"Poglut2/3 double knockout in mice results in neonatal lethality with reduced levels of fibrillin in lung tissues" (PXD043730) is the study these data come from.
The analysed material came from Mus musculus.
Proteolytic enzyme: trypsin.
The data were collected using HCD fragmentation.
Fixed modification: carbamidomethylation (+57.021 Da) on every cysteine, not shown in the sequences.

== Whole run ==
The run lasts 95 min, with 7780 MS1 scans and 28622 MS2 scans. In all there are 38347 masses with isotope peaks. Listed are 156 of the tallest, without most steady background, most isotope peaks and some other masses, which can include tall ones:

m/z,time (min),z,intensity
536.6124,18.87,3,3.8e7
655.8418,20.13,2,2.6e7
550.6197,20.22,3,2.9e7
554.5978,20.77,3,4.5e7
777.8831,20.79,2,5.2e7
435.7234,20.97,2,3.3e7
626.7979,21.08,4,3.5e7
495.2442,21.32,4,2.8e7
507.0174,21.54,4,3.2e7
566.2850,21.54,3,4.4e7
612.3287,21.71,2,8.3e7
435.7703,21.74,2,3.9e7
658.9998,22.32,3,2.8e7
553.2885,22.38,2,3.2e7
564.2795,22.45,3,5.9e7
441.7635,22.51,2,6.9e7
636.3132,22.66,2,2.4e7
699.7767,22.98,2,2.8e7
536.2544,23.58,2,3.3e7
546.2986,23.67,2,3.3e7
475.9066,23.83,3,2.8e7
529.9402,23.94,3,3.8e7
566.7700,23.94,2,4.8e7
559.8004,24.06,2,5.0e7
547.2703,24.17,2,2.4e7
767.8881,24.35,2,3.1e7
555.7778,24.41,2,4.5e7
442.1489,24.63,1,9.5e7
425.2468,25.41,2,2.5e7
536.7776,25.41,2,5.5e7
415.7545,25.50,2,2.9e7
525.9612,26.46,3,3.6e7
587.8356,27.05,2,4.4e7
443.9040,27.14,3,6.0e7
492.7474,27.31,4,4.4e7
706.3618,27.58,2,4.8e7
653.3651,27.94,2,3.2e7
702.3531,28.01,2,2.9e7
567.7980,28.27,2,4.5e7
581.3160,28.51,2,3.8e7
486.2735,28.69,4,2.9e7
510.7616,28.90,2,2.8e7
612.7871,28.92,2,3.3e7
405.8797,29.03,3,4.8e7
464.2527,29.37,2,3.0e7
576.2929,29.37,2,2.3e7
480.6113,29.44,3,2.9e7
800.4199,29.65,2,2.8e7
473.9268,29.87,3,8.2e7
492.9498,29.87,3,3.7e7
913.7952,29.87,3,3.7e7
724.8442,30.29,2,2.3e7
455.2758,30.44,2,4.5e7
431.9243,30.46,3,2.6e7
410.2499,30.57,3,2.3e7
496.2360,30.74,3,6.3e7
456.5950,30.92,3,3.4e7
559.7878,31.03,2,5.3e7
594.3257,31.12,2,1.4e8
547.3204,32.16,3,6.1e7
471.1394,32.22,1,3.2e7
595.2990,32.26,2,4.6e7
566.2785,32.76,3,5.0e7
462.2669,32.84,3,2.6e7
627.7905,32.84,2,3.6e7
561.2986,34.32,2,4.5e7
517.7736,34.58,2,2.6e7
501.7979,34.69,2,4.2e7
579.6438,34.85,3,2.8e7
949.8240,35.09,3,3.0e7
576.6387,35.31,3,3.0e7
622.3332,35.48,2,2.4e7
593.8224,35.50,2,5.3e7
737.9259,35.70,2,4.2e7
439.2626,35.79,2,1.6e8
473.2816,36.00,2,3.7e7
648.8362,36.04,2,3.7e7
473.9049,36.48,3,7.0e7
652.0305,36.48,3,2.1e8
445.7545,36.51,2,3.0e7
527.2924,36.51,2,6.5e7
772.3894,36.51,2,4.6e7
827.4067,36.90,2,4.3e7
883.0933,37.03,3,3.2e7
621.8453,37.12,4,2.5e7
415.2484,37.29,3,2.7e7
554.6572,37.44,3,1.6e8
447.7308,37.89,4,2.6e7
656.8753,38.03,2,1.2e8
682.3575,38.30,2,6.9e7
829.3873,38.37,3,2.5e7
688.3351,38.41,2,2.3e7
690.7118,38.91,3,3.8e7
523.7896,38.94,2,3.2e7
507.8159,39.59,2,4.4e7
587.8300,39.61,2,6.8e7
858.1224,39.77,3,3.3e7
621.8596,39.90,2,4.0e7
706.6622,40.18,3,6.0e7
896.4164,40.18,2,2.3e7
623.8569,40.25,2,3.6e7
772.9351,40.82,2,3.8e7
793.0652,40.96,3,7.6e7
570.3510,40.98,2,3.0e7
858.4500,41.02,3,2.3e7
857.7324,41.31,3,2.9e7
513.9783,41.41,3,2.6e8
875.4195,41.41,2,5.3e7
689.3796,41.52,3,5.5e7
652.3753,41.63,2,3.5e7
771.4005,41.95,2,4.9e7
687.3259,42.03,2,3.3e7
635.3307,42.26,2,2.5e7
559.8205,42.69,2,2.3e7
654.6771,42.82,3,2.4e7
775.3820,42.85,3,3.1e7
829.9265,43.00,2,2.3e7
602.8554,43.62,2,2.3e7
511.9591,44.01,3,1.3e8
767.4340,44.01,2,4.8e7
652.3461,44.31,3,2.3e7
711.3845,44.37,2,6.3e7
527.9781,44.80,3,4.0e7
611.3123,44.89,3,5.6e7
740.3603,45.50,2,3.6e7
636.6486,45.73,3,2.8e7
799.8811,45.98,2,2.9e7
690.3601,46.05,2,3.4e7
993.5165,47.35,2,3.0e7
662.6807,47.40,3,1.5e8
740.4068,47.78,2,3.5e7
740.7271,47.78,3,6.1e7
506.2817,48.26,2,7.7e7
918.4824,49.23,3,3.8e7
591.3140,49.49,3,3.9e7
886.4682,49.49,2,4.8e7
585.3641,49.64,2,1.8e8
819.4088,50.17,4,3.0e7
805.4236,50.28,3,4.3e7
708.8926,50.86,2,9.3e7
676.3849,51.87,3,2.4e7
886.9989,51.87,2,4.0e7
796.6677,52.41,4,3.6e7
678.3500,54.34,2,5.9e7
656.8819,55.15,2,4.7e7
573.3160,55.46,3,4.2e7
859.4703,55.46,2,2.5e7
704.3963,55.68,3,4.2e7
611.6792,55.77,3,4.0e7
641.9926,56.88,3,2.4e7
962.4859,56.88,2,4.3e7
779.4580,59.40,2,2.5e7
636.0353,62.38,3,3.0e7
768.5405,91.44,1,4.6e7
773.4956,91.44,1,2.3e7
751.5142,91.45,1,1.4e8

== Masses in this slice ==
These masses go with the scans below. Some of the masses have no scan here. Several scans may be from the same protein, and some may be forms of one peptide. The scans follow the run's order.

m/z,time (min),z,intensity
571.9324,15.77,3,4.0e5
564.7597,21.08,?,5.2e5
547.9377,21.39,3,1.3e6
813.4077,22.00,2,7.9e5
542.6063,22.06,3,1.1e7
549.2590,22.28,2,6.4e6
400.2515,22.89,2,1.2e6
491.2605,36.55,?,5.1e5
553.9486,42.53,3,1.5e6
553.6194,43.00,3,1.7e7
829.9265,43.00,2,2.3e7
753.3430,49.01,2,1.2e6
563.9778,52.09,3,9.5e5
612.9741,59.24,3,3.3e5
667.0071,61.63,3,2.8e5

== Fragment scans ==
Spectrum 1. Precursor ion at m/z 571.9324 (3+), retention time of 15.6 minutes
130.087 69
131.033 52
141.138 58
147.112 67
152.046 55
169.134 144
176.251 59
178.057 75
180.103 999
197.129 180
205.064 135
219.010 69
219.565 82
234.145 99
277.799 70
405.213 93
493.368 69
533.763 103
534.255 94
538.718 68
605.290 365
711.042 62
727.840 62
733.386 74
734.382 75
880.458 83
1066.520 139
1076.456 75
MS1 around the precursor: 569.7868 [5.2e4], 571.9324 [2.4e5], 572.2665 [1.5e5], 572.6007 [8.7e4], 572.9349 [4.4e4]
Likeliest peptide: LM(ox)GSNEGEFKAEGNSK 99%
Source protein: Collagen alpha-1(III) chain (Col3a1, P08121)
Annotated peaks: 130.087 y1-NH3, 147.112 y1, 197.129 b2-CH4SO, 234.145 y2, 405.213 y4, 533.763 y10++, 534.255 y5, 605.290 y6, 733.386 y7, 880.458 y8, 1066.520 y10

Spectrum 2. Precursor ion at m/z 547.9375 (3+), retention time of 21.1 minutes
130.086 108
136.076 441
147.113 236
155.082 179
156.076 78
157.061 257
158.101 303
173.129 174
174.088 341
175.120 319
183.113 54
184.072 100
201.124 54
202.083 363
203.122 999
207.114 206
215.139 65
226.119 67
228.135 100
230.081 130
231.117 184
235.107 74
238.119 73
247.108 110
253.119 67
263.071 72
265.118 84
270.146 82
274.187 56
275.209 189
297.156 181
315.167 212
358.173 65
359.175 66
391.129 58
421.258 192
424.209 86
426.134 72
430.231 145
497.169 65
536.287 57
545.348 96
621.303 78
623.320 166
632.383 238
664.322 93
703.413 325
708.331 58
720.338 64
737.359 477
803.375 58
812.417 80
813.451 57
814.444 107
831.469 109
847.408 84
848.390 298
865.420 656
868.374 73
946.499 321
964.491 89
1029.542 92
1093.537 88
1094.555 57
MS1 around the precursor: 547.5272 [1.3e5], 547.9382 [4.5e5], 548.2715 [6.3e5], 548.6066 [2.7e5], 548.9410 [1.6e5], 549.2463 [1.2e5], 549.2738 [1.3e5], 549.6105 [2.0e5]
Likeliest peptide: NSIAYM(ox)DQASGNVKK 99%
Source protein: Collagen alpha-1(III) chain (Col3a1, P08121)
Annotated peaks: 130.086 y1-NH3, 136.076 immonium Y, 147.113 y1, 174.088 a2, 184.072 b2-H2O, 202.083 b2, 275.209 y2, 297.156 b3-H2O, 315.167 b3, 358.173 int SGNV, 391.129 int M(ox)DQ, 426.134 int YM(ox)D, 497.169 int AYM(ox)D, 545.348 y5, 664.322 y12++, 703.413 y7, 814.444 y8-NH3, 831.469 y8, 946.499 y9, 1029.542 y10-CH4SO, 1093.537 y10
Probably co-isolated: MVQNSDFVR (2+), giving 175.120 y1, 231.117 b2, 274.187 y2, 359.175 b3, 421.258 y3, 536.287 y4, 623.320 y5, 737.359 y6, 865.420 y7, 964.491 y8

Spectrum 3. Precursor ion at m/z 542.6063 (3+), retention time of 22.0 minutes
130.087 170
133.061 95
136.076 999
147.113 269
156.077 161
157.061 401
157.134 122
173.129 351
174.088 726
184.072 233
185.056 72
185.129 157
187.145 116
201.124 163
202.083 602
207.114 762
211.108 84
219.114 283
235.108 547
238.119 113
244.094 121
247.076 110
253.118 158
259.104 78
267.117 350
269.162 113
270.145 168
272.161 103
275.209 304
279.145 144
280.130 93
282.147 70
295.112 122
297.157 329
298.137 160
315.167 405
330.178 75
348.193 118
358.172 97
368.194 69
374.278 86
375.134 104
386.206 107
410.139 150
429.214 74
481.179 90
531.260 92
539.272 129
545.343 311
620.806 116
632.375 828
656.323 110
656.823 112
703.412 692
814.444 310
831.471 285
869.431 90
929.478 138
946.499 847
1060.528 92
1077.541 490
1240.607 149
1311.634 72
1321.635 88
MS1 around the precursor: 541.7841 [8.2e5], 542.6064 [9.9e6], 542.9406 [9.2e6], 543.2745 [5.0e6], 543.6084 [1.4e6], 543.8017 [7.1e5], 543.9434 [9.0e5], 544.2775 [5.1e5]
Relative to scan 2, the neutral mass is about 15.99 Da lighter. The peaks in common include that scan's b2, b3, y1, y2, y5, y7, y8 and y9. Shifted by that mass, divided by the ion's charge: that scan's y10 to 1077.541, y12++ to 656.323.
Likeliest peptide: NSIAYMDQASGNVKK 99%
Source protein: Collagen alpha-1(III) chain (Col3a1, P08121)
Annotated peaks: 130.087 y1-NH3, 136.076 immonium Y, 147.113 y1, 157.134 int IA-CO, 173.129 int SI-CO, 174.088 a2, 184.072 b2-H2O, 185.056 b2-NH3, 185.129 int IA, 201.124 int SI, 202.083 b2, 207.114 int AY-CO, 235.108 int AY, 244.094 int DQ, 247.076 int MD, 259.104 int SGN, 267.117 int YM-CO, 272.161 int SIA, 275.209 y2, 295.112 int YM, 297.157 b3-H2O, 298.137 b3-NH3, 315.167 b3, 348.193 int IAY, 358.172 int SGNV, 368.194 b4-H2O, 374.278 y3, 375.134 int MDQ, 386.206 b4, 410.139 int YMD, 481.179 int AYMD, 531.260 b5-H2O, 539.272 y10++, 545.343 y5, 620.806 y11++, 632.375 y6, 656.323 y12++, 656.823 y12++ 13C, 703.412 y7, 814.444 y8-NH3, 831.471 y8, 929.478 y9-NH3, 946.499 y9, 1077.541 y10, 1240.607 y11, 1311.634 y12

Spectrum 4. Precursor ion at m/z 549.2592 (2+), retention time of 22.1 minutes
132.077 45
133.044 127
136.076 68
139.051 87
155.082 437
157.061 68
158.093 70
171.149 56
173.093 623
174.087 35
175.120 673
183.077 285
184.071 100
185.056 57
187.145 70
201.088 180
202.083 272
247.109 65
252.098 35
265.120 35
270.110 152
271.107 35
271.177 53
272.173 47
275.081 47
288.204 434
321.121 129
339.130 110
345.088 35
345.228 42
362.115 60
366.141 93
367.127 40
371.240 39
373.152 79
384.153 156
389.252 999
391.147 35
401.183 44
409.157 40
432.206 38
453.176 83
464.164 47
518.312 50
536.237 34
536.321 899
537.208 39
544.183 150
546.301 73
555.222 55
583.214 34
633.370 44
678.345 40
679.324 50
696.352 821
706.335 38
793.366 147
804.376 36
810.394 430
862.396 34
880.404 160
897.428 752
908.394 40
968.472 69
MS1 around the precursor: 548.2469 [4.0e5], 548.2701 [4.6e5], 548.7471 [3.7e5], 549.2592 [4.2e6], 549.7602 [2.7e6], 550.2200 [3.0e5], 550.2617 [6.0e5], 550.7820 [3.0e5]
Likeliest peptide: EASNCFTIR 99%
Source protein: Integral membrane protein 2B (Itm2b, O89051)
Annotated peaks: 133.044 immonium C(cam), 158.093 y1-NH3, 173.093 a2, 174.087 int SN-CO, 175.120 y1, 183.077 b2-H2O, 184.071 int SN-H2O, 201.088 b2, 202.083 int SN, 270.110 b3-H2O, 271.177 y2-NH3, 275.081 int NC, 288.204 y2, 362.115 int SNC, 371.240 y3-H2O, 384.153 b4-H2O, 389.252 y3, 391.147 int CFT-H2O, 409.157 int CFT, 518.312 y4-H2O, 536.321 y4, 544.183 b5-H2O, 678.345 y5-H2O, 679.324 y5-NH3, 696.352 y5, 793.366 y6-NH3, 810.394 y6, 880.404 y7-NH3, 897.428 y7, 968.472 y8

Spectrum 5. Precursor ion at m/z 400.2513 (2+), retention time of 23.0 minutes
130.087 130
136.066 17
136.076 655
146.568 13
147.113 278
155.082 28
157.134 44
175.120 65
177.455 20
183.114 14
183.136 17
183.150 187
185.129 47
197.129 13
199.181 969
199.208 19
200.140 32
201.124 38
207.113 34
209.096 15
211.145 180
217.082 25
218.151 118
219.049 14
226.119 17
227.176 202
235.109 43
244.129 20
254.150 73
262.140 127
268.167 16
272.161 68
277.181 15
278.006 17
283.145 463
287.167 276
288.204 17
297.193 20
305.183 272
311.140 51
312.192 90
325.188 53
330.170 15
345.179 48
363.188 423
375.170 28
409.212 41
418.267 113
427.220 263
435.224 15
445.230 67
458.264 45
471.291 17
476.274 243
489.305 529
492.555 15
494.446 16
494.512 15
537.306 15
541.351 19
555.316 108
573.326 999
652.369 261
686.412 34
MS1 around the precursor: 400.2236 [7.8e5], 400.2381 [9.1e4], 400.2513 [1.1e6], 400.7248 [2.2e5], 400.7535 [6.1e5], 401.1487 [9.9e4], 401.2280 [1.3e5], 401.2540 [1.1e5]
Likeliest peptide: LLPLTDK 99%
Source protein: Plectin (Plec, Q9QXS1)
Annotated peaks: 130.087 y1-NH3, 147.113 y1, 183.150 int LP-CO, 199.181 a2, 211.145 int LP, 217.082 int TD, 227.176 b2, 244.129 y2-H2O, 262.140 y2, 287.167 y5++, 312.192 int PLT, 330.170 int LTD, 345.179 y3-H2O, 363.188 y3, 427.220 int PLTD, 458.264 y4-H2O, 476.274 y4, 555.316 y5-H2O, 573.326 y5, 686.412 y6
Probably co-isolated: FYALSAK (2+), giving 218.151 y2, 305.183 y3, 311.140 b2, 418.267 y4, 489.305 y5, 652.369 y6

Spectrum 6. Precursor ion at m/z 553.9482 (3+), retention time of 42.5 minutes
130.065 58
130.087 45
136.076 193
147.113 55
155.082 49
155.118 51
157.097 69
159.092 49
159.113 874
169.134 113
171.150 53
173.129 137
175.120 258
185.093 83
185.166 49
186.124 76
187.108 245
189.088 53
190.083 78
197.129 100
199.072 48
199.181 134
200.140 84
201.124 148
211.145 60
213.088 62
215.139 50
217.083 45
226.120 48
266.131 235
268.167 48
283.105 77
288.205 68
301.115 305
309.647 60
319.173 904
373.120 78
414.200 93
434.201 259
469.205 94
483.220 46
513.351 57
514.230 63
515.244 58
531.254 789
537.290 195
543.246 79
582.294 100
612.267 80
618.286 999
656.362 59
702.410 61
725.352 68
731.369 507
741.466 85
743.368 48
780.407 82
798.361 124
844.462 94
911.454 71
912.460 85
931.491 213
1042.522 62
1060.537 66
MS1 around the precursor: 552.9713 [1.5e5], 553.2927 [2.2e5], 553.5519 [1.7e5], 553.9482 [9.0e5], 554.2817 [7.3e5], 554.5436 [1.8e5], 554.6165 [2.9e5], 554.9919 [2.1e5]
Likeliest peptide: SVN(deam)GQIESLISPDGSR 98%
Source protein: Collagen alpha-1(III) chain (Col3a1, P08121)
Annotated peaks: 157.097 int SP-CO, 159.113 a2, 173.129 int SL-CO, 175.120 y1, 185.093 int SP, 187.108 b2, 189.088 int ES-CO, 199.072 int ES-H2O, 201.124 int SL, 213.088 int PD, 217.083 int ES, 266.131 y5++, 301.115 int N(deam)GQ, 309.647 y6++, 319.173 y3, 414.200 int N(deam)GQI, 434.201 y4, 469.205 b5-H2O, 514.230 y5-NH3, 531.254 y5, 582.294 b6-H2O, 618.286 y6, 731.369 y7, 798.361 b8-H2O, 844.462 y8, 911.454 b9-H2O, 931.491 y9, 1060.537 y10

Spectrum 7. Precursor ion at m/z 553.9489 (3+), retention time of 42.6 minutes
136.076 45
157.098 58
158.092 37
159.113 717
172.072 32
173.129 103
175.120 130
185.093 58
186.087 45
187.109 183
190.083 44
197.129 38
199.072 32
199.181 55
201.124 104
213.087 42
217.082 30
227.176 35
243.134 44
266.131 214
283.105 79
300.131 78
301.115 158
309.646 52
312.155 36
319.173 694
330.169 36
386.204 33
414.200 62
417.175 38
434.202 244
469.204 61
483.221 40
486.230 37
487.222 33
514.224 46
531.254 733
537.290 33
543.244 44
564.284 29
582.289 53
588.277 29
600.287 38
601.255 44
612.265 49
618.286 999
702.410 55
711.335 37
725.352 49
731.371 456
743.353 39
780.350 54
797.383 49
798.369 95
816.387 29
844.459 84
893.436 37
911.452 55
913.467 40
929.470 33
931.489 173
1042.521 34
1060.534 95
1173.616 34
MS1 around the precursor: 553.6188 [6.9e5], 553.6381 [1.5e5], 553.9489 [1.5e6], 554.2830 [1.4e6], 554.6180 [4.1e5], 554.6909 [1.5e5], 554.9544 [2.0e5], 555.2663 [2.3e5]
Same precursor as scan 6 and at about the same time. Shared peaks include that scan's y5, y5++, y6, y6++, y7, y8, y9 and y10.
Likeliest peptide: SVN(deam)GQIESLISPDGSR 98%
Source protein: Collagen alpha-1(III) chain (Col3a1, P08121)
Annotated peaks: 157.098 int SP-CO, 158.092 y1-NH3, 159.113 a2, 173.129 int SL-CO, 175.120 y1, 185.093 int SP, 186.087 int GQ, 187.109 b2, 199.072 int ES-H2O, 199.181 int LI-CO, 201.124 int SL, 213.087 int PD, 217.082 int ES, 227.176 int LI, 243.134 int IE, 266.131 y5++, 301.115 int N(deam)GQ, 309.646 y6++, 312.155 int IES-H2O, 319.173 y3, 330.169 int IES, 414.200 int N(deam)GQI, 417.175 y4-NH3, 434.202 y4, 469.204 b5-H2O, 487.222 b5, 514.224 y5-NH3, 531.254 y5, 582.289 b6-H2O, 601.255 y6-NH3, 618.286 y6, 711.335 b7-H2O, 731.371 y7, 798.369 b8-H2O, 844.459 y8, 911.452 b9-H2O, 929.470 b9, 931.489 y9, 1042.521 y10-H2O, 1060.534 y10, 1173.616 y11

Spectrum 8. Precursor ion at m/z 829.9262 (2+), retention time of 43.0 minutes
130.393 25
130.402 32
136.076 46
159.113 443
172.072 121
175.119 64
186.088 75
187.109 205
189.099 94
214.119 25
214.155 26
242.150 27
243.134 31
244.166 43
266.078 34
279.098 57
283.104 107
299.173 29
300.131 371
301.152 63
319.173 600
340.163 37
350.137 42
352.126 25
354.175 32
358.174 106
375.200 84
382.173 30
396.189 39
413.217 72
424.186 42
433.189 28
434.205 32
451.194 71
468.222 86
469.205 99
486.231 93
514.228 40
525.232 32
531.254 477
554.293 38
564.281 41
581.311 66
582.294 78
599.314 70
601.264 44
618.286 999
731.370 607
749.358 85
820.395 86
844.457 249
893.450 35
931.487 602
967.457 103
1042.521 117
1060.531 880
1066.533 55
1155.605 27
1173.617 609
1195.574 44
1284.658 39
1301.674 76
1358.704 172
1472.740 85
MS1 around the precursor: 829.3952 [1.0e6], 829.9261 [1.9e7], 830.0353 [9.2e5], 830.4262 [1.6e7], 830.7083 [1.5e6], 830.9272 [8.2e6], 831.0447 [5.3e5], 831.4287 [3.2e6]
Relative to scan 6, the neutral mass is about 0.98 Da lighter. The peaks in common include that scan's y3, y4, y5, y6, y7, y8, y9 and y10.
Likeliest peptide: SVNGQIESLISPDGSR 99%
Source protein: Collagen alpha-1(III) chain (Col3a1, P08121)
Annotated peaks: 159.113 a2, 172.072 int NG, 175.119 y1, 186.088 int GQ, 187.109 b2, 214.119 int VN, 214.155 int QI-CO, 242.150 int QI, 243.134 int IE, 299.173 int GQI, 300.131 int NGQ, 301.152 b3, 319.173 y3, 340.163 b4-H2O, 358.174 b4, 413.217 int NGQI, 434.205 y4, 468.222 b5-H2O, 469.205 b5-NH3, 486.231 b5, 514.228 y5-NH3, 531.254 y5, 581.311 b6-H2O, 582.294 b6-NH3, 599.314 b6, 601.264 y6-NH3, 618.286 y6, 731.370 y7, 844.457 y8, 931.487 y9, 1042.521 y10-H2O, 1060.531 y10, 1155.605 y11-H2O, 1173.617 y11, 1284.658 y12-NH3, 1301.674 y12, 1358.704 y13, 1472.740 y14
Probably co-isolated: YDALEVFAGSGTSGQR (2+), giving 279.098 b2, 350.137 b3, 749.358 y8, 820.395 y9, 967.457 y10, 1066.533 y11, 1195.574 y12

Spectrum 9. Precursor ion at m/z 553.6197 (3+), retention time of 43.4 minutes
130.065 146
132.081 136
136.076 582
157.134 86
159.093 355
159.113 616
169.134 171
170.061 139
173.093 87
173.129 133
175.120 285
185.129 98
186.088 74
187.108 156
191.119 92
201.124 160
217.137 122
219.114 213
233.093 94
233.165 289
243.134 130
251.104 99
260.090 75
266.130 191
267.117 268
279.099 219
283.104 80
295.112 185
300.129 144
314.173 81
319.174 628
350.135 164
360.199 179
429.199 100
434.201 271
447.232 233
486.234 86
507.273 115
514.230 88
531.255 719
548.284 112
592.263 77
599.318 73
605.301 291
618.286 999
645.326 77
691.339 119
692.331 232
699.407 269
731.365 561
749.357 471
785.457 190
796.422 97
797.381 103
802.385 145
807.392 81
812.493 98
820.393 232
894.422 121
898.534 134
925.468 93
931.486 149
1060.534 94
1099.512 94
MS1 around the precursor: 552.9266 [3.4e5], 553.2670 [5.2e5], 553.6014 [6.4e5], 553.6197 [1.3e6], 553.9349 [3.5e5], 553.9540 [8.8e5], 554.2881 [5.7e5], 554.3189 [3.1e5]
The same neutral mass as scan 8, in a different charge state and at about the same time. The peaks in common include that scan's y1, y3, y4, y5, y6, y7, y9 and y10.
Likeliest peptide: SVNGQIESLISPDGSR 99%
Source protein: Collagen alpha-1(III) chain (Col3a1, P08121)
Annotated peaks: 159.113 a2, 175.120 y1, 187.108 b2, 260.090 int DGS, 266.130 y5++, 319.174 y3, 434.201 y4, 486.234 b5, 514.230 y5-NH3, 531.255 y5, 599.318 b6, 618.286 y6, 731.365 y7, 797.381 b8-H2O, 931.486 y9, 1060.534 y10

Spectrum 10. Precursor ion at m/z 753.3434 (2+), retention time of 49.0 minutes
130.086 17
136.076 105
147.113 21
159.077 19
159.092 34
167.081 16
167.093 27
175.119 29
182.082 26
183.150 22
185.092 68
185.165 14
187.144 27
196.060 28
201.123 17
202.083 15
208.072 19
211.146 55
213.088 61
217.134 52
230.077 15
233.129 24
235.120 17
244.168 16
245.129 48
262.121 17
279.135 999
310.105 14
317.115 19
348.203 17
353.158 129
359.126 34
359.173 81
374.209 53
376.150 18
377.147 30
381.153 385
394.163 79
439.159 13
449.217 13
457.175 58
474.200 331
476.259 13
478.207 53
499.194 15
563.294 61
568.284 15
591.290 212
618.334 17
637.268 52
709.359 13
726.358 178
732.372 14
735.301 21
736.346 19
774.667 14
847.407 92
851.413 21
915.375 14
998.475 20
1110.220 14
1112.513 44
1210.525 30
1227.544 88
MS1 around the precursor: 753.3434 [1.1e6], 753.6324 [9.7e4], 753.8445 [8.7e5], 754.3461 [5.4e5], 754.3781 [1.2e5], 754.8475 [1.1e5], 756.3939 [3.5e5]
Likeliest peptide: DAGHPLYPFNDPY 99%
Source protein: Aldo-keto reductase family 1 member A1 (Akr1a1, Q9JII6)
Annotated peaks: 136.076 immonium Y, 159.077 a2, 182.082 y1, 183.150 int PL-CO, 185.092 int DP-CO, 202.083 int ND-CO, 211.146 int PL, 213.088 int DP, 217.134 int PF-CO, 230.077 int ND, 235.120 int HP, 245.129 int PF, 262.121 int FN, 279.135 y2, 348.203 int HPL, 353.158 a4, 359.173 int PFN, 374.209 int PLY, 376.150 y3-H2O, 377.147 int FND, 381.153 b4, 394.163 y3, 474.200 int PFND, 478.207 b5, 563.294 a6, 591.290 b6, 618.334 int PLYPF, 637.268 y5-H2O, 732.372 int PLYPFN, 735.301 y6-NH3, 736.346 b7-H2O, 851.413 b8, 998.475 b9, 1112.513 b10, 1210.525 b11-NH3, 1227.544 b11

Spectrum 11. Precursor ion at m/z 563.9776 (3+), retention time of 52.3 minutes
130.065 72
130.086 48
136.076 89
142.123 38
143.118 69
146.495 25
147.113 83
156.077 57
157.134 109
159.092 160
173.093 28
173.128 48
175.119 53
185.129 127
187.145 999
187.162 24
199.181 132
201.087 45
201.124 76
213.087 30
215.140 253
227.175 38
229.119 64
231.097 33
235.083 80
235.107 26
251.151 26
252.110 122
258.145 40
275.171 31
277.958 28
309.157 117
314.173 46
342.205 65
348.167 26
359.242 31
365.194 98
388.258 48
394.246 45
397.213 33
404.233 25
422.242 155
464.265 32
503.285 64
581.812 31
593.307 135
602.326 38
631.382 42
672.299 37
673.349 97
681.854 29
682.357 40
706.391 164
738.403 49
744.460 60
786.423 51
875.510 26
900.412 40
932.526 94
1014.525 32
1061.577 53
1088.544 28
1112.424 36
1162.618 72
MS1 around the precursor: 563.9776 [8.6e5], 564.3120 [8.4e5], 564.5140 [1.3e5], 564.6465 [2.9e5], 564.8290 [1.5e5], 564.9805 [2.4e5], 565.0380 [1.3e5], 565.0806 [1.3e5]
Likeliest peptide: TILAETEGMLKDLQK 99%
Source protein: Ribosome-binding protein 1 (Rrbp1, Q99PL5)
Annotated peaks: 130.086 y1-NH3, 147.113 y1, 157.134 int LA-CO, 173.093 int AE-CO, 185.129 int LA, 187.145 a2, 199.181 int IL-CO, 201.087 int AE, 201.124 int DL-CO, 213.087 int ET-H2O, 215.140 b2, 227.175 int IL, 229.119 int DL, 231.097 int ET, 258.145 y2-NH3, 275.171 y2, 314.173 int LAE, 388.258 y3, 503.285 y4, 581.812 y10++, 631.382 y5, 673.349 y12-NH3++, 681.854 y12++, 682.357 y12++ 13C, 738.403 y13++, 744.460 y6, 786.423 y14-NH3++, 875.510 y7, 932.526 y8, 1061.577 y9, 1162.618 y10

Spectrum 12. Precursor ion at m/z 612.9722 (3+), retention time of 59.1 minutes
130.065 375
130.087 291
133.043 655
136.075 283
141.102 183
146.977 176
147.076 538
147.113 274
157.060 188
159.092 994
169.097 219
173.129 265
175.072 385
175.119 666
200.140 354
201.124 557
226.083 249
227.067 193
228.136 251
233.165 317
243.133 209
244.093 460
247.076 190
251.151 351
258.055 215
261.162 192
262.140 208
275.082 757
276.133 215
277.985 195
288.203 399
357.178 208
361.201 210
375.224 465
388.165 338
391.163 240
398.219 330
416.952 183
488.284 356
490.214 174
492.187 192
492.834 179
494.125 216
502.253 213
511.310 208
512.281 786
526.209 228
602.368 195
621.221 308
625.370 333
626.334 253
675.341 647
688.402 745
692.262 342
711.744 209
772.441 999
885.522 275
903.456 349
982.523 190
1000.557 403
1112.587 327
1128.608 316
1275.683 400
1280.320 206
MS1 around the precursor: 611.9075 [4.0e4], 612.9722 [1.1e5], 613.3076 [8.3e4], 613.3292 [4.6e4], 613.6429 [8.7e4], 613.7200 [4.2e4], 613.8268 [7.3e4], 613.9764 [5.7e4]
Likeliest peptide: SSCNLFQDIFLHLDK 99%
Source protein: Multiple inositol polyphosphate phosphatase 1 (Minpp1, Q9Z2L6)
Annotated peaks: 130.087 y1-NH3, 133.043 immonium C(cam), 147.076 a2, 147.113 y1, 157.060 b2-H2O, 175.072 b2, 262.140 y2, 357.178 int QDI, 375.224 y3, 388.165 int CNL, 391.163 int FQD, 398.219 int FLH, 512.281 y4, 625.370 y5, 772.441 y6, 885.522 y7, 1000.557 y8, 1128.608 y9, 1275.683 y10

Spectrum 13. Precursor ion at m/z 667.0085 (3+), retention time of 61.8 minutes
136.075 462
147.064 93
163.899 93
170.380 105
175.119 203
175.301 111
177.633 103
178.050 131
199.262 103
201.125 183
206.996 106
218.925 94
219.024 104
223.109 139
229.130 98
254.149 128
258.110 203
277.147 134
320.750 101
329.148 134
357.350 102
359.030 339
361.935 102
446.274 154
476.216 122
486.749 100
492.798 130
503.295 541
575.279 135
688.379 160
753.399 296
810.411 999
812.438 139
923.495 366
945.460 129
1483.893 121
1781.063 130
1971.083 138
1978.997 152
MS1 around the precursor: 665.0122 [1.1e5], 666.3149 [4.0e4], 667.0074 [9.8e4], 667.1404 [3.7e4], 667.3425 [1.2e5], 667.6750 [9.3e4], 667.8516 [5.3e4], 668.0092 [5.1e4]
Likeliest peptide: FDGGVVIAADMLGSYGSLAR 99%
Source protein: Proteasome subunit beta type-4 (Psmb4, P99026)
Annotated peaks: 136.075 immonium Y, 175.119 y1, 201.125 int SL, 229.130 y2-NH3, 258.110 int AAD, 329.148 int DGGV, 446.274 y4, 476.216 b5, 503.295 y5, 575.279 b6, 688.379 b7, 753.399 y7, 810.411 y8, 812.438 b9-H2O, 923.495 y9, 945.460 b10

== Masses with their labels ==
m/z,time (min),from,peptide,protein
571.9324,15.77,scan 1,LM(ox)GSNEGEFKAEGNSK,Col3a1
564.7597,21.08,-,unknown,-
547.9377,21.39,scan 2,NSIAYM(ox)DQASGNVKK,Col3a1
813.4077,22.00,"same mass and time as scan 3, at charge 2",NSIAYMDQASGNVKK,Col3a1
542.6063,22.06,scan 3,NSIAYMDQASGNVKK,Col3a1
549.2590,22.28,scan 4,EASNCFTIR,Itm2b
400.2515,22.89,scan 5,LLPLTDK,Plec
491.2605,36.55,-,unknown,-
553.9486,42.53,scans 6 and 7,SVN(deam)GQIESLISPDGSR,Col3a1
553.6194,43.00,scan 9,SVNGQIESLISPDGSR,Col3a1
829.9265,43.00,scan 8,SVNGQIESLISPDGSR,Col3a1
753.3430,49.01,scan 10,DAGHPLYPFNDPY,Akr1a1
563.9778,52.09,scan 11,TILAETEGMLKDLQK,Rrbp1
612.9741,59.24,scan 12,SSCNLFQDIFLHLDK,Minpp1
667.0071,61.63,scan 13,FDGGVVIAADMLGSYGSLAR,Psmb4

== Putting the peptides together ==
- Scans 1, 2, 3, 6, 7, 8 and 9: 3 peptides of Collagen alpha-1(III) chain (Col3a1, P08121). These scans cover residues 1238-1253, 1372-1386 and 1390-1405 of its 1464 residues.